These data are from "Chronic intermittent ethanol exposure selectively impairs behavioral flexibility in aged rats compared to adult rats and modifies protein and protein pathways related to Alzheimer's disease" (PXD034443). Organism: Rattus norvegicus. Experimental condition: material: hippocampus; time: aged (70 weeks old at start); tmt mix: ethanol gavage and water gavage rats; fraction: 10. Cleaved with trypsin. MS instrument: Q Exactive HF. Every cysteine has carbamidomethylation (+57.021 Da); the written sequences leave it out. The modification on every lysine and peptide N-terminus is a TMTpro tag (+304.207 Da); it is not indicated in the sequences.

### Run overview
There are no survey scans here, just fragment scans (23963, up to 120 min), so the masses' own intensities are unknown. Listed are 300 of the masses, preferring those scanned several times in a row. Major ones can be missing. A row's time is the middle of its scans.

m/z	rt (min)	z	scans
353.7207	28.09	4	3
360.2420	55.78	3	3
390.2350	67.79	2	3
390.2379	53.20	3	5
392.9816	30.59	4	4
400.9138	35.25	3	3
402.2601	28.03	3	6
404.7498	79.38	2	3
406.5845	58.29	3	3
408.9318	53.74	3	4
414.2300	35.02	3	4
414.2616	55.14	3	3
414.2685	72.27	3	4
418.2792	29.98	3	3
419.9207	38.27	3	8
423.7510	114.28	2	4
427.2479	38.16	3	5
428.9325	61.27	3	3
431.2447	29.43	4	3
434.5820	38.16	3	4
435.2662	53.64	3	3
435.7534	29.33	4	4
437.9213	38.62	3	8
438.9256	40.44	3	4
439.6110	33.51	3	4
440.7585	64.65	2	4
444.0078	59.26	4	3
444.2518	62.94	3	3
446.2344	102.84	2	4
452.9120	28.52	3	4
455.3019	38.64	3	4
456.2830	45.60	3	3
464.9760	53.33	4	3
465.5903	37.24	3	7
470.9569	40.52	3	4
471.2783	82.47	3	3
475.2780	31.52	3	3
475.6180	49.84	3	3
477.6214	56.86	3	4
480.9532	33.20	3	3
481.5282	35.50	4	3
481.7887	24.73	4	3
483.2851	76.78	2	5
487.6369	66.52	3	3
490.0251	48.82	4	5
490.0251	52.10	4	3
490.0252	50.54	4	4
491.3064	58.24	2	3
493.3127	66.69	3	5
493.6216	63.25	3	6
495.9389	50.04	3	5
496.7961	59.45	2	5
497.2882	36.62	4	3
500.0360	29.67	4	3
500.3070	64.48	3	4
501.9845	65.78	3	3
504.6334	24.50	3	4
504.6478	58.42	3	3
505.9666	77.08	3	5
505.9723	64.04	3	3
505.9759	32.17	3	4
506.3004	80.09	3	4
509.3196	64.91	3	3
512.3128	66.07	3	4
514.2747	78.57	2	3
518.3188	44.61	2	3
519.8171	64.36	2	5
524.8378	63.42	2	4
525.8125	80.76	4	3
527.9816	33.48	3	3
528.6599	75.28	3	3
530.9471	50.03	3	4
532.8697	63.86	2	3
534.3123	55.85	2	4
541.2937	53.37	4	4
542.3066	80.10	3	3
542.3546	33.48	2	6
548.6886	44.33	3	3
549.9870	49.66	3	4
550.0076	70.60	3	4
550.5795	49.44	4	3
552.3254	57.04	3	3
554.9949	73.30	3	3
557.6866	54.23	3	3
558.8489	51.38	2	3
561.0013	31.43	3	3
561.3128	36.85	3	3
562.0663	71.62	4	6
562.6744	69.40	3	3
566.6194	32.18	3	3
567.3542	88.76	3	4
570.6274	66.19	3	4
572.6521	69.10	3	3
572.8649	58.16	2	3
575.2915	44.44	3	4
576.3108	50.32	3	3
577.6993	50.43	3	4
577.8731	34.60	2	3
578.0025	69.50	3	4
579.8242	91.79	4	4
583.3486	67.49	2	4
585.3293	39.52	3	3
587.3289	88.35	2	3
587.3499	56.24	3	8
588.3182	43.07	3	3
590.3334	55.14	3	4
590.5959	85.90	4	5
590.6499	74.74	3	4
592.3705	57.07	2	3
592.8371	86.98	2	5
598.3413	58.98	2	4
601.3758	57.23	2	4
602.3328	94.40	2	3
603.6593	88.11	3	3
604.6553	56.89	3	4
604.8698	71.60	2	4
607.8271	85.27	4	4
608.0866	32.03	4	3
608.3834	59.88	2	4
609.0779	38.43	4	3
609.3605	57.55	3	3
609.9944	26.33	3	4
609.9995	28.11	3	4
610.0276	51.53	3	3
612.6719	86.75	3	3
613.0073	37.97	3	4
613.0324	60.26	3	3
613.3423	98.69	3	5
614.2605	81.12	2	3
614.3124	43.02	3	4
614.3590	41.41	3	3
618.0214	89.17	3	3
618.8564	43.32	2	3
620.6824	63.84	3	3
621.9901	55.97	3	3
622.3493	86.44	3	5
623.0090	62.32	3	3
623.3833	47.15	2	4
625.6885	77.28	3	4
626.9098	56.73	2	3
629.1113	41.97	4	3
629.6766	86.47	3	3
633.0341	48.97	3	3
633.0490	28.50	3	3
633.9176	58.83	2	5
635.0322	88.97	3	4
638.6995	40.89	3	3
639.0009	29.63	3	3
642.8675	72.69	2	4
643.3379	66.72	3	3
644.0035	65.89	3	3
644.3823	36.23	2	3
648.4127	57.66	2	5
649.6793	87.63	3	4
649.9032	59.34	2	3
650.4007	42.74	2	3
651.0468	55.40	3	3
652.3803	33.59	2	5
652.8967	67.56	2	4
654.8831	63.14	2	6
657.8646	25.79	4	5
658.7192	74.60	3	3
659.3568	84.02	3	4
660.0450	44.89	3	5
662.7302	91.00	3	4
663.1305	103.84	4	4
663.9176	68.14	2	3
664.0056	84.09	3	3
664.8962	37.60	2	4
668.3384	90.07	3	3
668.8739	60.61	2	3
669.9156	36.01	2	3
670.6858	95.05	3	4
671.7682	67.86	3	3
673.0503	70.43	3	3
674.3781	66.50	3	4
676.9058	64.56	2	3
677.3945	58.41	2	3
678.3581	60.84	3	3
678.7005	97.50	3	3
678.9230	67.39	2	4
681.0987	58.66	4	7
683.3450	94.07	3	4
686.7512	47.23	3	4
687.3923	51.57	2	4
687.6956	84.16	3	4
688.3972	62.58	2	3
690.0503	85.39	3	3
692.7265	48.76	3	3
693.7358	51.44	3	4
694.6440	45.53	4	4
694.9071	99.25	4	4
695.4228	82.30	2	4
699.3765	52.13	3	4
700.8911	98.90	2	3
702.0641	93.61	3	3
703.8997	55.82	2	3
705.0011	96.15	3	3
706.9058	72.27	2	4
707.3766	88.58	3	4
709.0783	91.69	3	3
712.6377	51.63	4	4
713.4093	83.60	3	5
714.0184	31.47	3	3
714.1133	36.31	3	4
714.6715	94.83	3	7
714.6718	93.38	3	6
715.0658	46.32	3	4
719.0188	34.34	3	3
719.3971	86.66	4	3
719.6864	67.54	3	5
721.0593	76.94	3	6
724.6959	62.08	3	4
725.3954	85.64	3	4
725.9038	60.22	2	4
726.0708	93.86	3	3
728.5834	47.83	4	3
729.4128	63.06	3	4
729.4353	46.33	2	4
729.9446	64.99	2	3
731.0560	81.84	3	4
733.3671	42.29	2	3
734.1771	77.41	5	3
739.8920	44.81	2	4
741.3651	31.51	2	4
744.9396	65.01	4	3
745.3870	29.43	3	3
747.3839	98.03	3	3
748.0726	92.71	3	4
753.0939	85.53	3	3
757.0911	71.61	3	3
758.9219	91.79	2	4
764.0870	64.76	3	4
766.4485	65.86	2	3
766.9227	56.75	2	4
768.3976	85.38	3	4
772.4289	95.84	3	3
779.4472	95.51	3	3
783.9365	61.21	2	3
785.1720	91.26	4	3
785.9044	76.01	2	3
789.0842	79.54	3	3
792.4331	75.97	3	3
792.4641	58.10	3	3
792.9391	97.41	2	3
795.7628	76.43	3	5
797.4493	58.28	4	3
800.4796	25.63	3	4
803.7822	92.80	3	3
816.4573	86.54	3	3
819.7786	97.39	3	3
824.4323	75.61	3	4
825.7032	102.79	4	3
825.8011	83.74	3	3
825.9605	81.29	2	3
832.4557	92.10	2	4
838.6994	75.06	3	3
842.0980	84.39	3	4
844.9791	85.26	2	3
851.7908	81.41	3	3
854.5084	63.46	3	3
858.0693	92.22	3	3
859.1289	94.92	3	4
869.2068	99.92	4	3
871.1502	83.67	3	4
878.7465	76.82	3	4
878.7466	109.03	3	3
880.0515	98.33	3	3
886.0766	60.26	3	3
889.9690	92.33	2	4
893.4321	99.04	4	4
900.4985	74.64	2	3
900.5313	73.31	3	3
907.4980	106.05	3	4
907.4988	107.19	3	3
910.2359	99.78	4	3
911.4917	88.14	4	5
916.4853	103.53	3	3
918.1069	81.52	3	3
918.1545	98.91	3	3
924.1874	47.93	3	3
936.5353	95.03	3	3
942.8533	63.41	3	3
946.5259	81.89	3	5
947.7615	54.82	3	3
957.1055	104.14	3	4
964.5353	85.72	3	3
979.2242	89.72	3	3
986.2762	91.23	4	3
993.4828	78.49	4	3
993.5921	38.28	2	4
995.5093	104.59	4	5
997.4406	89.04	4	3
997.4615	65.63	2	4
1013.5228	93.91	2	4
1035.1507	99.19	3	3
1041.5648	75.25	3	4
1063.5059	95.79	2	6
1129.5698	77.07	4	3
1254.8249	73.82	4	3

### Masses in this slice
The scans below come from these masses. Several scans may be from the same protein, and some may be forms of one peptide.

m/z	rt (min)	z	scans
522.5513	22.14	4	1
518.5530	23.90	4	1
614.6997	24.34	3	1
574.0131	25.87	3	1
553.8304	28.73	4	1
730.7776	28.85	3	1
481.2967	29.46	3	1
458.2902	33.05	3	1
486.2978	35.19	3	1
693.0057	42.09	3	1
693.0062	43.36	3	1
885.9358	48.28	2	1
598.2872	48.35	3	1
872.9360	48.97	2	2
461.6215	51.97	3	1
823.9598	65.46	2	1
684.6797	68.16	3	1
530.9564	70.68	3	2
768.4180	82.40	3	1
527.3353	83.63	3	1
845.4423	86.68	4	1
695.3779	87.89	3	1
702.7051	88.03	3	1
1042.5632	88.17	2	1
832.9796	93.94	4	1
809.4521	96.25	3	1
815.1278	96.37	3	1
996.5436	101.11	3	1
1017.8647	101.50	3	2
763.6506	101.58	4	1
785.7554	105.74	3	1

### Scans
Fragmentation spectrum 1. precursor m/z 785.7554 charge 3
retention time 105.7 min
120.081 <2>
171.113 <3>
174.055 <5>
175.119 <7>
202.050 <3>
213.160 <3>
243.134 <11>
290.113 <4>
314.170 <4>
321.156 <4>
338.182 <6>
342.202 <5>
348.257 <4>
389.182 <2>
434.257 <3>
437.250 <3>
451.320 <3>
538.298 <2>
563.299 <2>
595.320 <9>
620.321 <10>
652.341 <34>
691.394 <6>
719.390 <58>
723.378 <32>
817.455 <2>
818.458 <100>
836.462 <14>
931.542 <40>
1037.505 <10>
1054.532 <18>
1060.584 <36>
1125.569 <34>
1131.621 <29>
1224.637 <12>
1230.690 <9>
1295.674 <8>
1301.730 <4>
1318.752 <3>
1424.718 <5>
Identified fragments:
- y_1 +R, 175.119
- y_2 +Y, 338.182
- y_3 +V, 437.250
- y_4 +T, 538.298
- y_5 +G, 595.320
- y_6 +G, 652.341
- y_7 +A, 723.378
- y_8 +L, 836.462
- y_9 +W[Dioxidation], 1054.532
- y_10 +A, 1125.569
- y_11 +V, 1224.637
- y_12 +A, 1295.674
- y_13 +E, 1424.718
- b_1 +E, 434.257
- b_2 +E, 563.299
- b_3 +G, 620.321
- b_4 +V, 719.390
- b_5 +V, 818.458
- b_6 +L, 931.542
- b_7 +E, 1060.584
- b_8 +A, 1131.621
- b_9 +V, 1230.690
- b_10 +A, 1301.730
- y_2-NH3, 321.156
- y_9-NH3, 1037.505
- a_4, 691.394
- int. AV, 171.113
- int. VL, 213.160
- int. LE, 243.134
- int. AW[Dioxidation], 290.113
- int. LEA, 314.170
- int. VLE, 342.202
- int. VAW[Dioxidation], 389.182
Candidate: EEGVVLEAVAW[Dioxidation]LAGGTVYR
Assignment confidence: fairly confident
Source protein: Immunoglobulin superfamily member 8 (Igsf8, A0A8I6ANQ3)

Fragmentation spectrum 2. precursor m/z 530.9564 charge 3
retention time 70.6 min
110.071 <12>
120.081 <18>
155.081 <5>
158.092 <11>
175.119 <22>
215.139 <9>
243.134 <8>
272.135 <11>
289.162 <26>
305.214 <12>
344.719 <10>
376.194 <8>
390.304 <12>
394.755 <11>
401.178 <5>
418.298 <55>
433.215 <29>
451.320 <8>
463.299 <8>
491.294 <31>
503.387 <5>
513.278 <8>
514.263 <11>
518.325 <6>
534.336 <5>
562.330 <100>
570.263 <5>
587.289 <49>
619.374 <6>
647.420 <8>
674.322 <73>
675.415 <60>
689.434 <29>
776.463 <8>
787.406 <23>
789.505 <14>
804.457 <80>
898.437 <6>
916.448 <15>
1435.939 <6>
Identified fragments:
- y_1 +R, 175.119
- y_4 +GGS, 376.194
- y_5 +G, 433.215
- y_7 +GP, 587.289
- y_8 +S, 674.322
- y_9 +L, 787.406
- y_10 +E, 916.448
- b_1 +W, 491.294
- b_2 +A, 562.330
- b_3 +I, 675.415
- b_4 +E, 804.457
- y_1-NH3, 158.092
- y_7-NH3, 570.263
- y_10-H2O, 898.437
- a_1, 463.299
- a_2, 534.336
- a_3, 647.420
- a_4, 776.463
- int. GP, 155.081
- int. IE-CO, 215.139
- int. IE, 243.134
- cleaved tag, 305.214
Candidate: WAIELSGPGGGSR
Assignment confidence: confident
Source protein: ER membrane protein complex subunit 4 (Emc4, A6HP48)

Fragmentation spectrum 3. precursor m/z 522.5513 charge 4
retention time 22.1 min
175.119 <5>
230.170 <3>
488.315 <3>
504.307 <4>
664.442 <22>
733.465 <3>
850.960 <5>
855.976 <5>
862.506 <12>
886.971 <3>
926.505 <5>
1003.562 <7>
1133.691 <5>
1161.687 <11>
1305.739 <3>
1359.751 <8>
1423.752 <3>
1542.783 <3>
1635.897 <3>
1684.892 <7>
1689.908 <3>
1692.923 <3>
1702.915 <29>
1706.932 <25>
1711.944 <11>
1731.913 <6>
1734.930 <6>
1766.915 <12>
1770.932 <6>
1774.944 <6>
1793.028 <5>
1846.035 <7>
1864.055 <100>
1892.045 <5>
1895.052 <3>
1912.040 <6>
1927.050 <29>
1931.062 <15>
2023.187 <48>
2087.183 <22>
Identified fragments:
- y_1 +R, 175.119
- y_3 +GK, 664.442
- y_5 +M[Oxidation]D, 926.505
- b_3²⁺ +KTH, 488.315
- b_5 +AD, 1161.687
- b_7 +M[Oxidation]D, 1423.752
- y_5-CH4SO, 862.506
- b_7-CH4SO, 1359.751
- b_9-H2O, 1895.052
- a_5, 1133.691
- precursor, 2087.183
Candidate: KTHADM[Oxidation]DGKR
Assignment confidence: fairly confident
Source protein: Pleckstrin and Sec7 domain containing 2 (Psd2, A0ABK0L6K1)

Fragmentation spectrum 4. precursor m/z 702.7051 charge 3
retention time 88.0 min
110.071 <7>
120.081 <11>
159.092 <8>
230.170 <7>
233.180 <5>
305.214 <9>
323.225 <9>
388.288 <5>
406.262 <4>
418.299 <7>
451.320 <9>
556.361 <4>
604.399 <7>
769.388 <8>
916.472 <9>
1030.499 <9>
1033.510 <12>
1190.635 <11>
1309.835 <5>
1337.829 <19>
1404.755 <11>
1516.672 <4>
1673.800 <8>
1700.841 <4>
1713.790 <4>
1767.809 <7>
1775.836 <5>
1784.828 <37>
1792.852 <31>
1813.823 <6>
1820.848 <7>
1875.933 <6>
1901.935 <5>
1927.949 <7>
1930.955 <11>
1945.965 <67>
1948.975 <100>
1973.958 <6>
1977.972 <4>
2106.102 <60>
Identified fragments: -
Candidate: none found

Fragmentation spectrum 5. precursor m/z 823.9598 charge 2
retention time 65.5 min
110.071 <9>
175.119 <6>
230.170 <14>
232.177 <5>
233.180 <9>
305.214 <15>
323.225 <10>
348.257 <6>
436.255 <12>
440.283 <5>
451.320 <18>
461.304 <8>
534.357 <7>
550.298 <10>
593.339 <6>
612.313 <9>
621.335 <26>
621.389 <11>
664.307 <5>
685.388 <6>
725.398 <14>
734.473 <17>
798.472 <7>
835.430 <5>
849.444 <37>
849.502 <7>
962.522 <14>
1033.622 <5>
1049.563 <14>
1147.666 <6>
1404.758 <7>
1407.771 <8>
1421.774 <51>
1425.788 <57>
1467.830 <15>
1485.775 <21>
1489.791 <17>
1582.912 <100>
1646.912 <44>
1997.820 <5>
Identified fragments:
- y_1 +K, 451.320
- y_3 +SM[Oxidation], 685.388
- y_4 +L, 798.472
- b_1 +M, 436.255
- b_2 +N, 550.298
- b_3 +A, 621.335
- b_5 +LD, 849.444
- b_6 +L, 962.522
- b_7 +S, 1049.563
- y_2-CH4SO, 534.357
- y_3-CH4SO, 621.389
- y_4-CH4SO, 734.473
- y_5-CH4SO, 849.502
- y_7-CH4SO, 1033.622
- y_8-CH4SO, 1147.666
- a_3, 593.339
- precursor, 1646.912
- cleaved tag, 305.214
Candidate: MNALDLSM[Oxidation]K
Assignment confidence: confident
Source protein: Heme oxygenase 2 (Hmox2, P23711)

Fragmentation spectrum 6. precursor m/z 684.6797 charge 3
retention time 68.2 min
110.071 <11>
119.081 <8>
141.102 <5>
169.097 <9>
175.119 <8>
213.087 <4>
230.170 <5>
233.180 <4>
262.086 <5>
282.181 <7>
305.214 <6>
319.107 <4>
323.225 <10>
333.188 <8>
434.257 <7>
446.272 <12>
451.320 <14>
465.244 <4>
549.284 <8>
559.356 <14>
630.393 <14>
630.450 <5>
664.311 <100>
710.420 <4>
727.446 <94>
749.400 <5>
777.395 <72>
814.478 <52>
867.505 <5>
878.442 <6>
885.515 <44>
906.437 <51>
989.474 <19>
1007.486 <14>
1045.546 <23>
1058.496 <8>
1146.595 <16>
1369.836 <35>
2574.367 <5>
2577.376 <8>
Identified fragments:
- y_1 +R, 175.119
- y_3 +TG, 333.188
- y_4 +L, 446.272
- y_5 +L, 559.356
- y_6 +A, 630.393
- y_7 +P, 727.446
- y_8 +S, 814.478
- y_9 +A, 885.515
- y_10 +C, 1045.546
- y_11 +T, 1146.595
- b_1 +E, 434.257
- b_2 +D, 549.284
- b_3 +D, 664.311
- b_4 +L, 777.395
- b_5 +E, 906.437
- b_6 +T, 1007.486
- y_7-NH3, 710.420
- y_9-H2O, 867.505
- b_6-H2O, 989.474
- a_4, 749.400
- a_5, 878.442
- int. PA-CO, 141.102
- int. PA, 169.097
- int. TC, 262.086
- int. PAL, 282.181
- int. CAS, 319.107
- cleaved tag, 305.214
Candidate: EDDLETCASPALLTGR
Assignment confidence: confident
Source protein: Leucine-rich repeat and fibronectin type-III domain-containing protein 5 (Lrfn5, D4A1J9)

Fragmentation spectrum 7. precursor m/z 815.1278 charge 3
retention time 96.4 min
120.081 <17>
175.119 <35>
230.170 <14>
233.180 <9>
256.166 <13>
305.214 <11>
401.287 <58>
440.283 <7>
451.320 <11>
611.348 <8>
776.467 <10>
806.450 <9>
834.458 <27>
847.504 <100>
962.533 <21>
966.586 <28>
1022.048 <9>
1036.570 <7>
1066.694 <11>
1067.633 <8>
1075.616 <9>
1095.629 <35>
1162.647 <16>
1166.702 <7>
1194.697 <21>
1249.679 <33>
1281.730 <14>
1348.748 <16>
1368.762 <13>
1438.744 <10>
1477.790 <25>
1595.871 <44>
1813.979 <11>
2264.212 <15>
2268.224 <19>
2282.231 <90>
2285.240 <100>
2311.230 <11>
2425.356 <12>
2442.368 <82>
Identified fragments:
- y_1 +R, 175.119
- y_3 +LI, 401.287
- y_6 +FLD, 776.467
- y_7 +A, 847.504
- y_8 +D, 962.533
- y_9 +L, 1075.616
- y_10 +S, 1162.647
- y_11 +S, 1249.679
- y_12 +V, 1348.748
- y_13 +E, 1477.790
- b_3 +KND, 966.586
- b_4 +E, 1095.629
- b_5 +V, 1194.697
- b_6 +S, 1281.730
- b_7 +S, 1368.762
- b_10²⁺ +LDA, 834.458
- b_13²⁺ +FLD, 1022.048
- a_4, 1067.633
- a_5, 1166.702
- imm(F), 120.081
- cleaved tag, 305.214
Candidate: KNDEVSSLDAFLDLIR
Assignment confidence: confident
Source protein: Excitatory amino acid transporter 2 (Slc1a2, P31596)

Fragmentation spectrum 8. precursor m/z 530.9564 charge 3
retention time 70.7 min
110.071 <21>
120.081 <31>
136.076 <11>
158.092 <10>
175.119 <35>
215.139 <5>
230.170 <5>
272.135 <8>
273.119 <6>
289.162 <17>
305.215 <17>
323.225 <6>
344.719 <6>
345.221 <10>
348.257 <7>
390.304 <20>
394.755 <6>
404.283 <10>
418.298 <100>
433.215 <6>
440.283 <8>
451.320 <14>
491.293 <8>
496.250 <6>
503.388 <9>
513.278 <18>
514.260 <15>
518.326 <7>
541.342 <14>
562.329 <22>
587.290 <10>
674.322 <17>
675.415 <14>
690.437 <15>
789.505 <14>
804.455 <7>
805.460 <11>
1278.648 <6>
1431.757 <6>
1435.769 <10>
Same precursor as scan 2 and at about the same time. Recurring here: scan 2's b_1, b_2, b_3, b_4, y_1, y_5, y_7 and y_8.
Identified fragments:
- y_1 +R, 175.119
- y_5, 433.215
- y_7 +GP, 587.290
- y_8 +S, 674.322
- b_1 +W, 491.293
- b_2 +A, 562.329
- b_3 +I, 675.415
- b_4 +E, 804.455
- y_1-NH3, 158.092
- cleaved tag, 305.215
Candidate: WAIELSGPGGGSR
Assignment confidence: confident
Source protein: ER membrane protein complex subunit 4 (Emc4, A6HP48)

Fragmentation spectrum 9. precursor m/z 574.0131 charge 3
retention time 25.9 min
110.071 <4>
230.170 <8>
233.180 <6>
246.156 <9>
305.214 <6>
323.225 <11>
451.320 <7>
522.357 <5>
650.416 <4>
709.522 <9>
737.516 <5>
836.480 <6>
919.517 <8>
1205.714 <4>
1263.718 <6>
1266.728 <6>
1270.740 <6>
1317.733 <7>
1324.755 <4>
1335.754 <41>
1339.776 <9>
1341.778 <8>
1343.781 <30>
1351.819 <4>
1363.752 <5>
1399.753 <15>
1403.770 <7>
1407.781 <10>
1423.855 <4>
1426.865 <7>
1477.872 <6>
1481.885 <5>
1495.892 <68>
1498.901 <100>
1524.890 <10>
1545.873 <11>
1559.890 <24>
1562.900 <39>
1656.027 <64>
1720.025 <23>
Identified fragments:
- y_1 +K, 451.320
- y_2 +A, 522.357
- y_3 +Q, 650.416
- y_5 +GE, 836.480
- b_1 +K, 737.516
- y_6-CH4SO, 919.517
- b_6-CH4SO, 1205.714
- a_1, 709.522
- precursor, 1720.025
- cleaved tag, 305.214
Candidate: KM[Oxidation]GEQAK
Assignment confidence: fairly confident
Source protein: Excitatory amino acid transporter 2 (Slc1a2, P31596)

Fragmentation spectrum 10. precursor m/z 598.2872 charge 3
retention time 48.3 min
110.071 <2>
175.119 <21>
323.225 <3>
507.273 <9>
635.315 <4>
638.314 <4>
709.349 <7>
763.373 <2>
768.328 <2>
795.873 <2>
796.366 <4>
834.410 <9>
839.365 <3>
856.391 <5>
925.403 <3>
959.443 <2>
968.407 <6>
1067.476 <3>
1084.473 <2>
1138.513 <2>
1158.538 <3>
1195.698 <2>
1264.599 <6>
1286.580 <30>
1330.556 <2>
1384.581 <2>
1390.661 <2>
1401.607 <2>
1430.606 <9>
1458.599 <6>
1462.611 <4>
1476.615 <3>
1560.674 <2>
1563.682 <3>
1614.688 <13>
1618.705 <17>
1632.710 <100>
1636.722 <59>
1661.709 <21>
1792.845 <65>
Identified fragments:
- y_1 +R, 175.119
- y_5, 635.315
- y_7 +GA, 763.373
- y_8 +A, 834.410
- y_12, 1286.580
- y_13 +D, 1401.607
- b_2 +SD, 507.273
- b_3 +M, 638.314
- b_4 +A, 709.349
- b_6 +VE[Cation:Na], 959.443
- b_9 +AGA, 1158.538
- y_9-NH3, 968.407
- y_10-NH3, 1067.476
- y_11-NH3, 1138.513
- y_13-NH3, 1384.581
- precursor, 1792.845
Candidate: SDMAVEAGAPYAER, carrying a sodium ion in place of a proton (+21.982 Da) at an undetermined site
Assignment confidence: fairly confident
Source protein: Immunoglobulin superfamily member 8 (Igsf8, A0A8I6ANQ3)

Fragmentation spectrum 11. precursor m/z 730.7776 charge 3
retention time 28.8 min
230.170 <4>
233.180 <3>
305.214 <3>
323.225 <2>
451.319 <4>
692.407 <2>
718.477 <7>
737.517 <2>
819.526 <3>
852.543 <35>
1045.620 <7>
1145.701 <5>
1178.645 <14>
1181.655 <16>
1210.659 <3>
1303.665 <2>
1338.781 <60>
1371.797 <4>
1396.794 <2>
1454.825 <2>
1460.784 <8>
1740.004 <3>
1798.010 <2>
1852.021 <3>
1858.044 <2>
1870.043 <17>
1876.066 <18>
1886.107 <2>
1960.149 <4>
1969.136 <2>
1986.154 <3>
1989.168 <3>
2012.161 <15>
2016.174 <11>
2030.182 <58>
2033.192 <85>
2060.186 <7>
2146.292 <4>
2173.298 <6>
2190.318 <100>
Identified fragments:
- y_1 +K, 451.319
- y_4 +PGI, 718.477
- y_5 +T, 819.526
- y_7 +PE, 1045.620
- y_9 +HR, 1338.781
- b_1 +K, 737.517
- b_2 +D, 852.543
- b_4 +HR, 1145.701
- b_6 +PE, 1371.797
- b_10, 1740.004
- b_7-H2O, 1454.825
- precursor, 2190.318
- cleaved tag, 305.214
Candidate: KDHRPETPGIK
Assignment confidence: confident
Source protein: Pleckstrin and Sec7 domain containing 3 (Psd3, D4A404)

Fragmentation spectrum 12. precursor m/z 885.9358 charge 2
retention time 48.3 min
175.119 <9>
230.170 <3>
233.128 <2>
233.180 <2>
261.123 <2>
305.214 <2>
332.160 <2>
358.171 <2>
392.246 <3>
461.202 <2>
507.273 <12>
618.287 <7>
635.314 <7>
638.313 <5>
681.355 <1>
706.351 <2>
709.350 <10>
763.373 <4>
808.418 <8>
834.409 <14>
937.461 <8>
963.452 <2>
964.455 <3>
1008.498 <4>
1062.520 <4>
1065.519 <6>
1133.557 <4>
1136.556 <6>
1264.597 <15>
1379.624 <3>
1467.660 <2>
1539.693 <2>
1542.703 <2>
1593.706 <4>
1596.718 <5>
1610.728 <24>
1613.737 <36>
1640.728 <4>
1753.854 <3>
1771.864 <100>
Compared with scan 10, this peptide measures about 21.98 Da lighter. Recurring here: that scan's b_2, b_3, b_4, y_1, y_5, y_7 and y_8. Shifted by that mass: that scan's b_6 to 937.461, b_9 to 1136.556, y_12 to 1264.597, y_13 to 1379.624.
Identified fragments:
- y_1 +R, 175.119
- y_5, 635.314
- y_6 +A, 706.351
- y_7 +G, 763.373
- y_8 +A, 834.409
- y_9 +E, 963.452
- y_10 +V, 1062.520
- y_11 +A, 1133.557
- y_12 +M, 1264.597
- y_13 +D, 1379.624
- b_1 +S, 392.246
- b_2 +D, 507.273
- b_3 +M, 638.313
- b_4 +A, 709.350
- b_5 +V, 808.418
- b_6 +E, 937.461
- b_7 +A, 1008.498
- b_8 +G, 1065.519
- b_9 +A, 1136.556
- y_3-NH3, 358.171
- y_5-NH3, 618.287
- a_4, 681.355
- int. PY-CO, 233.128
- int. PY, 261.123
- int. APY, 332.160
- int. PYAE, 461.202
- cleaved tag, 305.214
Candidate: SDMAVEAGAPYAER
Assignment confidence: confident
Source protein: Immunoglobulin superfamily member 8 (Igsf8, A0A8I6ANQ3)

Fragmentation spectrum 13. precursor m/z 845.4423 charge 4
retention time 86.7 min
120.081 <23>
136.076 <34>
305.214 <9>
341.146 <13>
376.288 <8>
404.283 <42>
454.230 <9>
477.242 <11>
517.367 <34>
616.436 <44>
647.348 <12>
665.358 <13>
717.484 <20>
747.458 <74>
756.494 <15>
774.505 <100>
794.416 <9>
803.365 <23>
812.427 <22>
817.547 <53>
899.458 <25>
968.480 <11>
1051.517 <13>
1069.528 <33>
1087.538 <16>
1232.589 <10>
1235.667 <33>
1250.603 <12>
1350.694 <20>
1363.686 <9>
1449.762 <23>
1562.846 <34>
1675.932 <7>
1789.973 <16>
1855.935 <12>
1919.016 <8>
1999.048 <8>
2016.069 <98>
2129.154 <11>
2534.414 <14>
Identified fragments:
- y_4, 477.242
- y_7 +PND, 803.365
- y_8 +K, 1235.667
- y_9 +D, 1350.694
- y_10 +V, 1449.762
- y_11 +L, 1562.846
- y_12 +I, 1675.932
- y_13 +N, 1789.973
- y_14 +E, 1919.016
- y_15 +P, 2016.069
- y_16 +L, 2129.154
- b_3 +WSS, 665.358
- b_4 +F, 812.427
- b_5 +S, 899.458
- b_7 +ST, 1087.538
- b_8 +Y, 1250.603
- b_9 +L, 1363.686
- y_15-NH3, 1999.048
- b_3-H2O, 647.348
- b_4-H2O, 794.416
- b_6-H2O, 968.480
- b_7-H2O, 1069.528
- b_8-H2O, 1232.589
- int. PEN, 341.146
- int. LPEN, 454.230
- imm(F), 120.081
- imm(Y), 136.076
- cleaved tag, 305.214
Candidate: WSSFSSTYLPENILVDKPNDQSSR
Assignment confidence: confident
Source protein: Muskelin (Mkln1, Q99PV3)

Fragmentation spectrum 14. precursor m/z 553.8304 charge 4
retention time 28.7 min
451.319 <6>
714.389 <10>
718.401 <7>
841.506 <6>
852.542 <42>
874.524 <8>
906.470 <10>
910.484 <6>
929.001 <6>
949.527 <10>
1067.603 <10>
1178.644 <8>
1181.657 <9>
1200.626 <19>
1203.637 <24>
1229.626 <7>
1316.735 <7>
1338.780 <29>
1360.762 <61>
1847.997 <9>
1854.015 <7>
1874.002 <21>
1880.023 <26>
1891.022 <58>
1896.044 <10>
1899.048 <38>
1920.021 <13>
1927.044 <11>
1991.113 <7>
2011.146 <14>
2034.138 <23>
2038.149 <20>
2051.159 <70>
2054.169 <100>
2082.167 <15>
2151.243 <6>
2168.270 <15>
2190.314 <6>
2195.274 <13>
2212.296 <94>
Identified fragments: -
Candidate: no confident match

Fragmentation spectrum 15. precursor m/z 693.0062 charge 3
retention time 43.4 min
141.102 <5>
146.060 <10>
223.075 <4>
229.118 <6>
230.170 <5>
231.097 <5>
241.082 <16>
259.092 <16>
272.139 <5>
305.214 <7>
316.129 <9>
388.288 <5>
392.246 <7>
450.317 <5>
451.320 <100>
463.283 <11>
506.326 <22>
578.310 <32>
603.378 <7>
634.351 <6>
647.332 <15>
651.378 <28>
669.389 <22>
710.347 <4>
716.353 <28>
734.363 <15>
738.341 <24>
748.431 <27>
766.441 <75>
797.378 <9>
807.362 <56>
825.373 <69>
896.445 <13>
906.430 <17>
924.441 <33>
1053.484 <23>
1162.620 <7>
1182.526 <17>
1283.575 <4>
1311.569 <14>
Identified fragments:
- y_1 +K, 451.320
- y_2 +W[Dioxidation], 669.389
- y_3 +P, 766.441
- b_1 +S, 392.246
- b_2 +A, 463.283
- b_3 +D, 578.310
- b_4 +C, 738.341
- b_5 +S, 825.373
- b_6 +V, 924.441
- b_7 +E, 1053.484
- b_8 +E, 1182.526
- b_9 +E, 1311.569
- y_2-H2O, 651.378
- y_3-H2O, 748.431
- b_5-H2O, 807.362
- b_6-H2O, 906.430
- a_4, 710.347
- a_5, 797.378
- a_6, 896.445
- a_9, 1283.575
- int. VE, 229.118
- int. EE-CO, 231.097
- int. EE-H2O, 241.082
- int. EE, 259.092
- int. PW[Dioxidation], 316.129
- cleaved tag, 305.214
Candidate: SADCSVEEEPW[Dioxidation]K
Assignment confidence: fairly confident
Source protein: Excitatory amino acid transporter 2 (Slc1a2, P31596)

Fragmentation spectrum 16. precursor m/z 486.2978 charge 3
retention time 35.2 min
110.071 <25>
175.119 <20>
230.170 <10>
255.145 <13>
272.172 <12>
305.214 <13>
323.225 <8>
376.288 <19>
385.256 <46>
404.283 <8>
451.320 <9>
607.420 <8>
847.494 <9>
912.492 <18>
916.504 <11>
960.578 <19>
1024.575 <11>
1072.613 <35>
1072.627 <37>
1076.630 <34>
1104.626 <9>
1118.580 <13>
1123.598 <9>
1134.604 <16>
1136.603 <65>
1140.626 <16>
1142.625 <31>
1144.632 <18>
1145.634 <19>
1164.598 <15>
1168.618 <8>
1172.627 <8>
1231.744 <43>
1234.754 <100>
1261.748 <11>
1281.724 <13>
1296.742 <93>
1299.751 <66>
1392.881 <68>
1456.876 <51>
Identified fragments:
- y_1 +R, 175.119
- y_2 +P, 272.172
- y_3 +I, 385.256
- b_4, 1072.627
- y_2-NH3, 255.145
- precursor, 1456.876
- cleaved tag, 305.214
Candidate: KYGDIPR
Assignment confidence: fairly confident
Source protein: U6 snRNA-associated Sm-like protein LSm1 (Lsm1, D3ZWB1)

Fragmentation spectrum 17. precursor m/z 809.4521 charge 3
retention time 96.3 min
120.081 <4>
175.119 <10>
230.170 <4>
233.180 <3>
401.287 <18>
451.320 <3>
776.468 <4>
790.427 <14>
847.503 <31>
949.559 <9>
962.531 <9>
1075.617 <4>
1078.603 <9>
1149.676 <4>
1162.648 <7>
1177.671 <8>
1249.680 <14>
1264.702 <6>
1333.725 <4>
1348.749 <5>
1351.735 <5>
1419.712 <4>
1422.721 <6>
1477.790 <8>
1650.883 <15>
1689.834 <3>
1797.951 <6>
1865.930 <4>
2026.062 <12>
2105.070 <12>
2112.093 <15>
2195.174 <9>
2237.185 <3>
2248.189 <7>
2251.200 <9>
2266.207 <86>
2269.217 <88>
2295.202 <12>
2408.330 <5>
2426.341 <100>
Against scan 7, the neutral mass is about 17.03 Da lighter. The peaks in common include that scan's y_6, y_7, y_8, y_9, y_10, y_11, y_12 and y_13. Moved by the same mass: that scan's b_3 to 949.559, b_4 to 1078.603, b_5 to 1177.671, b_6 to 1264.702, b_7 to 1351.735.
Identified fragments:
- y_1 +R, 175.119
- y_3 +LI, 401.287
- y_6 +FLD, 776.468
- y_7 +A, 847.503
- y_8 +D, 962.531
- y_9 +L, 1075.617
- y_10 +S, 1162.648
- y_11 +S, 1249.680
- y_12 +V, 1348.749
- y_13 +E, 1477.790
- y_15 +N[Ammonia-loss]D, 1689.834
- b_3 +KN[Ammonia-loss]D, 949.559
- b_4 +E, 1078.603
- b_5 +V, 1177.671
- b_6 +S, 1264.702
- b_7 +S, 1351.735
- b_9²⁺ +LD, 790.427
- b_10 +A, 1650.883
- b_11 +F, 1797.951
- b_13 +LD, 2026.062
- b_7-H2O, 1333.725
- a_5, 1149.676
- precursor, 2426.341
- imm(F), 120.081
Candidate: KN[Ammonia-loss]DEVSSLDAFLDLIR
Assignment confidence: leaning
Source protein: Excitatory amino acid transporter 2 (Slc1a2, P31596), if the peptide is right

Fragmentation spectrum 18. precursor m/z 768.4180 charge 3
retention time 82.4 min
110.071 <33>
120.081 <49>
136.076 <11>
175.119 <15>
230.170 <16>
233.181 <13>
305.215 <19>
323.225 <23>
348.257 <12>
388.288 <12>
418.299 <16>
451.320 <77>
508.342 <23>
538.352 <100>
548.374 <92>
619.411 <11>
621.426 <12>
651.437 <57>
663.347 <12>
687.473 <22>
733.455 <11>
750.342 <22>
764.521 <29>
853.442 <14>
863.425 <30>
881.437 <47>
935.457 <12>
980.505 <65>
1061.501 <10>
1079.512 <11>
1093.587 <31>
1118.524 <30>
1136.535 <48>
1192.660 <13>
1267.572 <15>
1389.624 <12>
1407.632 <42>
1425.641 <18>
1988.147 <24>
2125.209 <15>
Identified fragments:
- y_1 +K, 451.320
- y_2 +P, 548.374
- y_3 +A, 619.411
- y_4 +N, 733.455
- b_5, 881.437
- b_6 +V, 980.505
- b_7 +L, 1093.587
- b_8 +V, 1192.660
- b_4-H2O, 750.342
- b_5-H2O, 863.425
- a_5, 853.442
- imm(F), 120.081
- cleaved tag, 305.215
Candidate: DNM[Oxidation]SIVLVCFANAPK
Assignment confidence: confident
Source protein: Protein phosphatase 1B (Ppm1b, P35815)

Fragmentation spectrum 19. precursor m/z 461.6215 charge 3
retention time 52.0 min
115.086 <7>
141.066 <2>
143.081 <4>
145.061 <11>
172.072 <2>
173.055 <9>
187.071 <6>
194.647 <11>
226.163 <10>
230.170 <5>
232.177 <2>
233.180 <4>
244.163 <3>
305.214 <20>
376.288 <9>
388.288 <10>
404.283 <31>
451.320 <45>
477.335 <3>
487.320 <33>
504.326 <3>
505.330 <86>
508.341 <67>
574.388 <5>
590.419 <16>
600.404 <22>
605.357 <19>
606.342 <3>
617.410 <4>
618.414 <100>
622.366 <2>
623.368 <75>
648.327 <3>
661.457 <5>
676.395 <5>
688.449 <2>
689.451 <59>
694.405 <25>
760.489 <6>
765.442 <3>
Identified fragments:
- y_1 +K, 451.320
- y_1²⁺, 226.163
- y_2 +G, 508.341
- y_3 +N[Deamidated], 623.368
- y_4 +A, 694.405
- y_5 +A, 765.442
- b_1 +V, 404.283
- b_2 +T, 505.330
- b_3 +L, 618.414
- b_4 +A, 689.451
- b_5 +A, 760.489
- y_3-H2O, 605.357
- y_3-NH3, 606.342
- y_4-H2O, 676.395
- b_2-H2O, 487.320
- b_3-H2O, 600.404
- a_1, 376.288
- a_2, 477.335
- a_3, 590.419
- a_4, 661.457
- int. AA-CO, 115.086
- int. AA, 143.081
- int. N[Deamidated]G-CO, 145.061
- int. N[Deamidated]G, 173.055
- int. AN[Deamidated], 187.071
- cleaved tag, 305.214
Candidate: VTLAAN[Deamidated]GK
Assignment confidence: confident
Source protein: Excitatory amino acid transporter 2 (Slc1a2, P31596)

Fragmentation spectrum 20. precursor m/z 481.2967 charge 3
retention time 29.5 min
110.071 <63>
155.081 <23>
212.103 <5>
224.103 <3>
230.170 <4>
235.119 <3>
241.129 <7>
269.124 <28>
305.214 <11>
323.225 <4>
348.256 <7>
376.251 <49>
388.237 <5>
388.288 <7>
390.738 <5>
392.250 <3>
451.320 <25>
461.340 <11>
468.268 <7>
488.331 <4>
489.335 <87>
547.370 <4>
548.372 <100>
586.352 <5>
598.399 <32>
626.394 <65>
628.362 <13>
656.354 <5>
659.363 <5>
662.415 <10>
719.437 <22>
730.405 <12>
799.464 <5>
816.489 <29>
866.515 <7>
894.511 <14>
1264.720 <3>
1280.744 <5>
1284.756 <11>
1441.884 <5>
Identified fragments:
- y_1 +K, 451.320
- y_2 +P, 548.372
- y_3 +N, 662.415
- y_4 +G, 719.437
- y_5 +P, 816.489
- b_1 +A, 376.251
- b_2 +I, 489.335
- b_3 +H, 626.394
- b_5²⁺ +PG, 390.738
- b_6 +N, 894.511
- y_5-NH3, 799.464
- a_1, 348.256
- a_2, 461.340
- a_3, 598.399
- a_6, 866.515
- precursor, 1441.884
- int. PG, 155.081
- int. NP, 212.103
- int. HP, 235.119
- int. PGN, 269.124
- imm(H), 110.071
- cleaved tag, 305.214
Candidate: AIHPGNPK
Assignment confidence: confident
Source protein: Excitatory amino acid transporter 2 (Slc1a2, P31596)

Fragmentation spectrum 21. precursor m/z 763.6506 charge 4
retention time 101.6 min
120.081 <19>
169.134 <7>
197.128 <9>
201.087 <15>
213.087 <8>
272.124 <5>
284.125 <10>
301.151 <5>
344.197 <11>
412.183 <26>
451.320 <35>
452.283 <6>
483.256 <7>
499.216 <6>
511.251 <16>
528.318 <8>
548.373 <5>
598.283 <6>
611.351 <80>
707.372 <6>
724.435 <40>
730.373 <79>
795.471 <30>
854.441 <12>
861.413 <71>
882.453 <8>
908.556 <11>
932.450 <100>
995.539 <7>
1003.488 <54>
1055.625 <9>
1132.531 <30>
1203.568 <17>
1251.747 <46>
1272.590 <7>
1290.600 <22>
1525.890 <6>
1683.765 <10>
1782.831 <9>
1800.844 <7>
Identified fragments:
- y_1 +K, 451.320
- y_2 +C, 611.351
- y_3 +L, 724.435
- y_4 +A, 795.471
- y_5 +L, 908.556
- y_6 +F, 1055.625
- y_6²⁺, 528.318
- y_8 +PV, 1251.747
- b_1 +F, 452.283
- b_3 +YD, 730.373
- b_4 +M, 861.413
- b_5 +A, 932.450
- b_6 +A, 1003.488
- b_7 +E, 1132.531
- b_8 +A, 1203.568
- b_9 +S, 1290.600
- b_14, 1800.844
- b_9-H2O, 1272.590
- b_13-H2O, 1683.765
- b_14-H2O, 1782.831
- int. VP-CO, 169.134
- int. VP, 197.128
- int. AE, 201.087
- int. PD, 213.087
- int. AAE, 272.124
- int. PDA, 284.125
- int. PVF, 344.197
- int. PDAQ, 412.183
- int. PDAQV, 511.251
- imm(F), 120.081
Candidate: FYDMAAEASPDAQVPVFLALCK
Assignment confidence: confident
Source protein: Protein sel-1 homolog 1 (Sel1l, Q80Z70)

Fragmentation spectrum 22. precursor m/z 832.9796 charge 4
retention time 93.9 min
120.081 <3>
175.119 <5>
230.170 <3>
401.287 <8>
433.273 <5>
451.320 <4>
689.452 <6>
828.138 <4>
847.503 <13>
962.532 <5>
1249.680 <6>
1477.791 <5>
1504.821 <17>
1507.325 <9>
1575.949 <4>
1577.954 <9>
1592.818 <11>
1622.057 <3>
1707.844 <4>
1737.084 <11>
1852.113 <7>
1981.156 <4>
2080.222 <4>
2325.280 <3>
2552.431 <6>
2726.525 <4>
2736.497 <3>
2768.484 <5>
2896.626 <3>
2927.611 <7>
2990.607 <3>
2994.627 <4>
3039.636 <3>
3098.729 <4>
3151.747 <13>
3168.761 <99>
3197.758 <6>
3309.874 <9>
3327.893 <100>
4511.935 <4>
Compared with scan 7, this peptide measures about 885.53 Da heavier. Shared peaks include that scan's y_1, y_3, y_7, y_8, y_11 and y_13. Moved by the same mass: that scan's b_3 to 1852.113 (b_9 here), b_4 to 1981.156 (b_10 here), b_5 to 2080.222 (b_11 here).
Identified fragments:
- y_1 +R, 175.119
- y_3 +LI, 401.287
- y_7, 847.503
- y_8 +D, 962.532
- y_11 +SSL, 1249.680
- y_13 +EV, 1477.791
- y_14 +D, 1592.818
- y_15 +N[Deamidated], 1707.844
- y_19, 2726.525
- y_21 +LG, 2896.626
- b_1 +Q, 433.273
- b_7, 1622.057
- b_8 +N[Deamidated], 1737.084
- b_9 +D, 1852.113
- b_10 +E, 1981.156
- b_11 +V, 2080.222
- b_15³⁺, 828.138
- imm(F), 120.081
Candidate: QLGPGKKN[Deamidated]DEVSSLDAFLDLIR
Assignment confidence: confident
Source protein: Excitatory amino acid transporter 2 (Slc1a2, P31596)

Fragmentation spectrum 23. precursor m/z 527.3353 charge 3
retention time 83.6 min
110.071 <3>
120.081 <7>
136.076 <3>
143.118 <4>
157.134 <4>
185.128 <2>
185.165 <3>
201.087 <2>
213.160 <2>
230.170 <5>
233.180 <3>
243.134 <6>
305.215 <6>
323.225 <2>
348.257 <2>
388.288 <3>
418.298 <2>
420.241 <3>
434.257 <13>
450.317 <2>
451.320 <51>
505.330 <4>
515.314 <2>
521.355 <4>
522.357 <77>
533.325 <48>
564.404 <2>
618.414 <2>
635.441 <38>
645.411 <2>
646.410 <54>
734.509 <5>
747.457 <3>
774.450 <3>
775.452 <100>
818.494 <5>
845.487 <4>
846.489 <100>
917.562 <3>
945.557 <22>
Identified fragments:
- y_1 +K, 451.320
- y_2 +A, 522.357
- y_3 +L, 635.441
- y_4 +V, 734.509
- b_1 +E, 434.257
- b_2 +V, 533.325
- b_3 +L, 646.410
- b_4 +E, 775.452
- b_5 +A, 846.489
- b_6 +V, 945.557
- y_6-NH3, 917.562
- b_2-H2O, 515.314
- a_2, 505.330
- a_3, 618.414
- a_4, 747.457
- a_5, 818.494
- int. LA-CO, 157.134
- int. LA, 185.128
- int. VL-CO, 185.165
- int. EA, 201.087
- int. VL, 213.160
- int. LE, 243.134
- cleaved tag, 305.215
Candidate: EVLEAVLAK
Assignment confidence: confident
Source protein: Fucose kinase (Fcsk, A0ABK0LNN2)

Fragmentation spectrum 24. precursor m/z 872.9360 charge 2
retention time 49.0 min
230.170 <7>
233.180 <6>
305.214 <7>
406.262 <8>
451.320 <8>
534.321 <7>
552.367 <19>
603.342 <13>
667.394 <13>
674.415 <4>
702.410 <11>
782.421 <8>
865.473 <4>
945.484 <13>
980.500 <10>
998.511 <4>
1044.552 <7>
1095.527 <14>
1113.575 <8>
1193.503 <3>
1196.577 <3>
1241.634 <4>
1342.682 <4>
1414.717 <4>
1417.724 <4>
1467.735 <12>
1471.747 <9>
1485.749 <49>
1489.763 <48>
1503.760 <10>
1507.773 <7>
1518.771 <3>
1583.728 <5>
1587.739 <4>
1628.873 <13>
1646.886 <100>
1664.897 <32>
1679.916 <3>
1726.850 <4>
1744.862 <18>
Identified fragments: -
Candidate: no confident match

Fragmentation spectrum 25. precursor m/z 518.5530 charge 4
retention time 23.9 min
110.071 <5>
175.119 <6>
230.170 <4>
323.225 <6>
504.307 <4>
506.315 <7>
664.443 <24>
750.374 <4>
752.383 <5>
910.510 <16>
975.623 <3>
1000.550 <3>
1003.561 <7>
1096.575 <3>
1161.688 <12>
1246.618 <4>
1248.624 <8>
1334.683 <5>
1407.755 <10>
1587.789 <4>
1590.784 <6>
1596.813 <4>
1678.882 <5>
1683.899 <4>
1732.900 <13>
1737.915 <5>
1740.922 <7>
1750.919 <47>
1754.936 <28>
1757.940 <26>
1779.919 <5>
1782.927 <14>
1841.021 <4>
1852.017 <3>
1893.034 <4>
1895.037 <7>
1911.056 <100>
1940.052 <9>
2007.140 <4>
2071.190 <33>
Compared with scan 3, the neutral mass is about 15.99 Da lighter. The peaks in common include scan 3's b_5, y_1 and y_3. Shifted by that mass: scan 3's b_7 to 1407.755, y_5 to 910.510.
Identified fragments:
- y_1 +R, 175.119
- y_3 +GK, 664.443
- y_5 +MD, 910.510
- y_7 +AD, 1096.575
- y_9 +TH, 1334.683
- b_3 +KTH, 975.623
- b_5 +AD, 1161.688
- b_7 +MD, 1407.755
- precursor, 2071.190
- imm(H), 110.071
Candidate: KTHADMDGKR
Assignment confidence: confident
Source protein: Pleckstrin and Sec7 domain containing 2 (Psd2, A0ABK0L6K1)

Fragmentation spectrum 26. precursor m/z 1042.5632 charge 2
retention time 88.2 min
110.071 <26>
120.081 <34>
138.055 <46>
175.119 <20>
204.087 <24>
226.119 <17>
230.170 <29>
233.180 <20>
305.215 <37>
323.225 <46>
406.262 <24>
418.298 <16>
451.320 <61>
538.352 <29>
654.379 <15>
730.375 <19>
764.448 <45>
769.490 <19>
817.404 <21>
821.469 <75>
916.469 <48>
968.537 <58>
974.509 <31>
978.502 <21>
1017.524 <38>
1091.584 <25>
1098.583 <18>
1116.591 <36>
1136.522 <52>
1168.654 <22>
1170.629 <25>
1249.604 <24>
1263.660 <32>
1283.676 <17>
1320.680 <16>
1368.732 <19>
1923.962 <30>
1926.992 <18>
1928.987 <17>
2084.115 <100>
Identified fragments:
- y_1 +K, 451.320
- y_2 +S, 538.352
- y_4 +PE, 764.448
- y_5 +G, 821.469
- y_6 +F, 968.537
- y_8 +TV, 1168.654
- y_9 +D, 1283.676
- b_1 +T, 406.262
- b_3 +FT, 654.379
- b_5 +FD, 916.469
- b_6 +T, 1017.524
- b_7 +V, 1116.591
- b_8 +F, 1263.660
- b_9 +G, 1320.680
- b_7-H2O, 1098.583
- precursor, 2084.115
- imm(F), 120.081
- cleaved tag, 305.215
Candidate: TFTFDTVFGPESK
Assignment confidence: confident
Source protein: Kinesin-like protein (Kif3a, A0A8I6AP89)

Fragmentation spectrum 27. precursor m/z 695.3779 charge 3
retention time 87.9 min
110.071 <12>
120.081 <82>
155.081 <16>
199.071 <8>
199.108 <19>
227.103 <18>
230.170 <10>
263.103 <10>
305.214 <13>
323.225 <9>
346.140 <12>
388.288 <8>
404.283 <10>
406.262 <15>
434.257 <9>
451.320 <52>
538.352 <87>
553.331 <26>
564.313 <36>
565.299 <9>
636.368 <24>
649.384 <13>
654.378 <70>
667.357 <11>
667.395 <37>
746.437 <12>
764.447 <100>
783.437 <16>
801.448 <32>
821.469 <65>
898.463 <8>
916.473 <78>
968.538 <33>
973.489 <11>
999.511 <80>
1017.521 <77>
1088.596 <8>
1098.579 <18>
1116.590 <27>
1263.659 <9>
The same neutral mass as scan 26, at another charge and at about the same time. The peaks in common include scan 26's b_6, b_7, b_8, y_1, y_2, y_4, y_5 and y_6.
Identified fragments:
- y_1 +K, 451.320
- y_2 +S, 538.352
- y_3 +E, 667.395
- y_4 +P, 764.447
- y_5 +G, 821.469
- y_6 +F, 968.538
- b_1 +T, 406.262
- b_2 +F, 553.331
- b_3 +T, 654.378
- b_4 +F, 801.448
- b_5 +D, 916.473
- b_6 +T, 1017.521
- b_7 +V, 1116.590
- b_8 +F, 1263.659
- y_3-H2O, 649.384
- y_4-H2O, 746.437
- b_3-H2O, 636.368
- b_4-H2O, 783.437
- b_5-H2O, 898.463
- b_6-H2O, 999.511
- b_7-H2O, 1098.579
- a_7, 1088.596
- int. GP, 155.081
- int. PE-CO, 199.108
- int. PE, 227.103
- int. FD, 263.103
- imm(F), 120.081
- cleaved tag, 305.214
Candidate: TFTFDTVFGPESK
Assignment confidence: confident
Source protein: Kinesin-like protein (Kif3a, A0A8I6AP89)

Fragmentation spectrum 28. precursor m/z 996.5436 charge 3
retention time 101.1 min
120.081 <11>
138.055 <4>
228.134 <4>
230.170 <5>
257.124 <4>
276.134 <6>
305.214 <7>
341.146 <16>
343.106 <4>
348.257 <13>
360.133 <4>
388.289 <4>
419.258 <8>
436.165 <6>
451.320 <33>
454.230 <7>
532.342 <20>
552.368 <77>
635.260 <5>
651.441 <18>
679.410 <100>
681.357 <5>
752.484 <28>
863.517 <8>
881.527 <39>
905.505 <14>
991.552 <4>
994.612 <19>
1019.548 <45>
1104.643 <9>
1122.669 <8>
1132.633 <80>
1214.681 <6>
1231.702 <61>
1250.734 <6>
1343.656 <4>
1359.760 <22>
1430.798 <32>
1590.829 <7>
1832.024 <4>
Identified fragments:
- y_1 +K, 451.320
- y_2 +T, 552.368
- y_3 +V, 651.441
- y_4 +T, 752.484
- y_5 +Q[Deamidated], 881.527
- y_6 +I, 994.612
- y_7 +Q, 1122.669
- y_8 +Q, 1250.734
- b_1 +N, 419.258
- b_2 +L, 532.342
- b_3 +F, 679.410
- b_5 +PE, 905.505
- b_6 +N, 1019.548
- b_7 +L, 1132.633
- b_8 +V, 1231.702
- b_9 +Q, 1359.760
- b_10 +A, 1430.798
- b_11 +C, 1590.829
- y_5-H2O, 863.517
- b_8-NH3, 1214.681
- a_6, 991.552
- a_7, 1104.643
- int. NL, 228.134
- int. QQ, 257.124
- int. FQ, 276.134
- int. PEN, 341.146
- int. QAC, 360.133
- int. CFQ, 436.165
- int. PENL, 454.230
- int. PENLVQ, 681.357
- imm(F), 120.081
- cleaved tag, 305.214
Candidate: NLFPENLVQACFQQIQ[Deamidated]TVTK
Assignment confidence: confident
Source protein: Excitatory amino acid transporter 2 (Slc1a2, P31596)

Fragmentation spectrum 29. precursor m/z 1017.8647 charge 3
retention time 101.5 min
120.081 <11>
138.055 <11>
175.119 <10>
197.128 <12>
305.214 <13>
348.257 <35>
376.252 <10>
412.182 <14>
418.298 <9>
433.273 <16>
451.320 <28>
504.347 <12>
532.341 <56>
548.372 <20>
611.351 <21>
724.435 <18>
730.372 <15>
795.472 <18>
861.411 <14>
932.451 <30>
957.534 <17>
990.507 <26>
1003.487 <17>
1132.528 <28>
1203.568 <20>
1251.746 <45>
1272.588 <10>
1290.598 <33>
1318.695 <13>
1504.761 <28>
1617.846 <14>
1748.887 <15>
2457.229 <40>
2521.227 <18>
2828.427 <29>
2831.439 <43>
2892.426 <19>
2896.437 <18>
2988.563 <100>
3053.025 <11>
The same neutral mass as scan 21, at another charge and at about the same time. The peaks in common include scan 21's b_7, b_8, b_9, y_1, y_2, y_3, y_4 and y_8.
Identified fragments:
- y_1 +K, 451.320
- y_2 +C, 611.351
- y_3 +L, 724.435
- y_4 +A, 795.472
- y_8, 1251.746
- b_3 +FYD, 730.372
- b_4 +M, 861.411
- b_5 +A, 932.451
- b_6 +A, 1003.487
- b_7 +E, 1132.528
- b_8 +A, 1203.568
- b_9 +S, 1290.598
- b_9-H2O, 1272.588
- int. PDAQ, 412.182
- imm(F), 120.081
- cleaved tag, 305.214
Candidate: FYDMAAEASPDAQVPVFLALCK
Assignment confidence: confident
Source protein: Protein sel-1 homolog 1 (Sel1l, Q80Z70)

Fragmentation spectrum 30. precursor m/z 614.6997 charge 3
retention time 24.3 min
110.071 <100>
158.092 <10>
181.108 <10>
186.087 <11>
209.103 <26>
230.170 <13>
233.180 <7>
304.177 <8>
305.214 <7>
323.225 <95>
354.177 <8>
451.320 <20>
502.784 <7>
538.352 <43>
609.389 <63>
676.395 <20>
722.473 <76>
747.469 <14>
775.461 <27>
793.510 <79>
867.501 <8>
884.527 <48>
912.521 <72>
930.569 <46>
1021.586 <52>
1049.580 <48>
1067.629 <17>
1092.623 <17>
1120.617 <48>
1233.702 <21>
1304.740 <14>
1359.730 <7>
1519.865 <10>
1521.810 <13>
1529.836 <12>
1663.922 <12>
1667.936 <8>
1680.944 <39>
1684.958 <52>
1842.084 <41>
Identified fragments:
- y_1 +K, 451.320
- y_2 +S, 538.352
- y_3 +A, 609.389
- y_4 +L, 722.473
- y_5 +A, 793.510
- y_6 +H, 930.569
- y_7 +H, 1067.629
- b_4, 676.395
- b_5 +V, 775.461
- b_6 +H, 912.521
- b_7 +H, 1049.580
- b_8 +A, 1120.617
- b_9 +L, 1233.702
- b_10 +A, 1304.740
- a_5, 747.469
- a_6, 884.527
- a_7, 1021.586
- a_8, 1092.623
- precursor, 1842.084
- int. HA-CO, 181.108
- int. HA, 209.103
- imm(H), 110.071
- cleaved tag, 305.214
Candidate: NAVSVHHALASK
Assignment confidence: confident
Source protein: Pleckstrin and Sec7 domain containing 3 (Psd3, D4A404)

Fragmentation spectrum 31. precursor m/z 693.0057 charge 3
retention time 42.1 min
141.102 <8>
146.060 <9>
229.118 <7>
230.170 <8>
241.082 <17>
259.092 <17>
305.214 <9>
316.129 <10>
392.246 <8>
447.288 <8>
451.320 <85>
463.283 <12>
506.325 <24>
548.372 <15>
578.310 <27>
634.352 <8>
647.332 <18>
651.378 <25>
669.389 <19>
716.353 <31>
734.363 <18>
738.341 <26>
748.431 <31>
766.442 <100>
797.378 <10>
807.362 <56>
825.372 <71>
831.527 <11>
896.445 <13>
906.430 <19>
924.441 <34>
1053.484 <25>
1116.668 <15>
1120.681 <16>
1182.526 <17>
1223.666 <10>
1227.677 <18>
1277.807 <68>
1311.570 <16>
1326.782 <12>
The same precursor as scan 15. Recurring here: that scan's b_5, b_6, b_7, b_8, b_9, y_1, y_2 and y_3.
Identified fragments:
- y_1 +K, 451.320
- y_2 +W[Dioxidation], 669.389
- y_3 +P, 766.442
- b_1 +S, 392.246
- b_2 +A, 463.283
- b_3 +D, 578.310
- b_4 +C, 738.341
- b_5 +S, 825.372
- b_6 +V, 924.441
- b_7 +E, 1053.484
- b_8 +E, 1182.526
- b_9 +E, 1311.570
- y_2-H2O, 651.378
- y_3-H2O, 748.431
- b_5-H2O, 807.362
- b_6-H2O, 906.430
- a_5, 797.378
- a_6, 896.445
- int. VE, 229.118
- int. EE-H2O, 241.082
- int. EE, 259.092
- int. PW[Dioxidation], 316.129
- cleaved tag, 305.214
Candidate: SADCSVEEEPW[Dioxidation]K
Assignment confidence: fairly confident
Source protein: Excitatory amino acid transporter 2 (Slc1a2, P31596)

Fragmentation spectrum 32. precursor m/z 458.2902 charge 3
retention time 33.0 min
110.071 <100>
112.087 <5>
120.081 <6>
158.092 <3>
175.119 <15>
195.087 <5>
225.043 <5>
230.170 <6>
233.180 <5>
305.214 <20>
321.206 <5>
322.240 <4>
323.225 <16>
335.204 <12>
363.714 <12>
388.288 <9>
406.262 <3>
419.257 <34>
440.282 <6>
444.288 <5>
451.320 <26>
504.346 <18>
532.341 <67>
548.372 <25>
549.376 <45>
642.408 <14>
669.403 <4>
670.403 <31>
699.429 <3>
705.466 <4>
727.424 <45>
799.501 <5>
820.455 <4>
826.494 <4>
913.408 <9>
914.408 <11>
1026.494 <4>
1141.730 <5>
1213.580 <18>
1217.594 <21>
Identified fragments:
- y_1 +K, 451.320
- y_2 +P, 548.372
- b_1 +N, 419.257
- b_2 +I, 532.341
- b_3 +H, 669.403
- b_3²⁺, 335.204
- b_4²⁺ +G, 363.714
- a_2, 504.346
- int. HG, 195.087
- imm(H), 110.071
- cleaved tag, 305.214
Candidate: NIHGVPK
Assignment confidence: confident
Source protein: NEDD4 binding protein 2-like 1 (N4bp2l1, A0A0G2K1B7)

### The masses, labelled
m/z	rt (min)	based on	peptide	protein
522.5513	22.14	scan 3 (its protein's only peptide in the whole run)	KTHADM[Oxidation]DGKR	Psd2 (rests on one peptide)
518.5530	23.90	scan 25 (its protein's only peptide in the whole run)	KTHADMDGKR	Psd2 (rests on one peptide)
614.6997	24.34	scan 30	NAVSVHHALASK	Psd3
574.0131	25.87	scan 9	KM[Oxidation]GEQAK	Slc1a2
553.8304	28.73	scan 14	no label	-
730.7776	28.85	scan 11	KDHRPETPGIK	Psd3
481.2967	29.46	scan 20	AIHPGNPK	Slc1a2
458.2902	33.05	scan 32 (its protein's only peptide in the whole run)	NIHGVPK	N4bp2l1 (rests on one peptide)
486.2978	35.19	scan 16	KYGDIPR	Lsm1
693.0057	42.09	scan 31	SADCSVEEEPW[Dioxidation]K	Slc1a2
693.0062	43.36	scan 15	SADCSVEEEPW[Dioxidation]K	Slc1a2
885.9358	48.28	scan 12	SDMAVEAGAPYAER	Igsf8
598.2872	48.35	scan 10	SDMAVEAGAPYAER with a sodium ion in place of a proton (+21.982 Da); the site is not settled	Igsf8
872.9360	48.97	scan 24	no label	-
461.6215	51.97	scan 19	VTLAAN[Deamidated]GK	Slc1a2
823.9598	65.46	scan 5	MNALDLSM[Oxidation]K	Hmox2
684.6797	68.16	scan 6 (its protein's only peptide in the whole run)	EDDLETCASPALLTGR	Lrfn5 (rests on one peptide)
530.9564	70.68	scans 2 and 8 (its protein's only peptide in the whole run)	WAIELSGPGGGSR	Emc4 (rests on one peptide)
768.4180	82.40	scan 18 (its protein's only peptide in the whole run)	DNM[Oxidation]SIVLVCFANAPK	Ppm1b (rests on one peptide)
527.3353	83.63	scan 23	EVLEAVLAK	Fcsk
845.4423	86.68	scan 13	WSSFSSTYLPENILVDKPNDQSSR	Mkln1
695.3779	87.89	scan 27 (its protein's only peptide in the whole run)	TFTFDTVFGPESK	Kif3a (rests on one peptide)
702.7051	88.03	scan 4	no label	-
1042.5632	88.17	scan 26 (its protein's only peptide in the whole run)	TFTFDTVFGPESK	Kif3a (rests on one peptide)
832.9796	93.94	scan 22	QLGPGKKN[Deamidated]DEVSSLDAFLDLIR	Slc1a2
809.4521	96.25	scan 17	KN[Ammonia-loss]DEVSSLDAFLDLIR (uncertain)	Slc1a2, if the peptide is right
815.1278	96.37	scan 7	KNDEVSSLDAFLDLIR	Slc1a2
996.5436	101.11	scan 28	NLFPENLVQACFQQIQ[Deamidated]TVTK	Slc1a2
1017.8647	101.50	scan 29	FYDMAAEASPDAQVPVFLALCK	Sel1l
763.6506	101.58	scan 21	FYDMAAEASPDAQVPVFLALCK	Sel1l
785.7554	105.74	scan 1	EEGVVLEAVAW[Dioxidation]LAGGTVYR	Igsf8

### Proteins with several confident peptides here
- Scans 1, 10 and 12: 2 peptides of Immunoglobulin superfamily member 8 (Igsf8, A0A8I6ANQ3). These scans cover residues 272-285 and 484-502 of its 661 residues.
- Scans 7, 9, 15, 19, 20, 22, 28 and 31: 7 peptides of Excitatory amino acid transporter 2 (Slc1a2, P31596). These scans cover residues 141-148, 152-193, 257-263 and 551-570 of its 573 residues. Scan 17 may belong here too.
- Scans 11 and 30: 2 peptides of Pleckstrin and Sec7 domain containing 3 (Psd3, D4A404). These scans cover residues 172-183 and 362-372 of its 376 residues.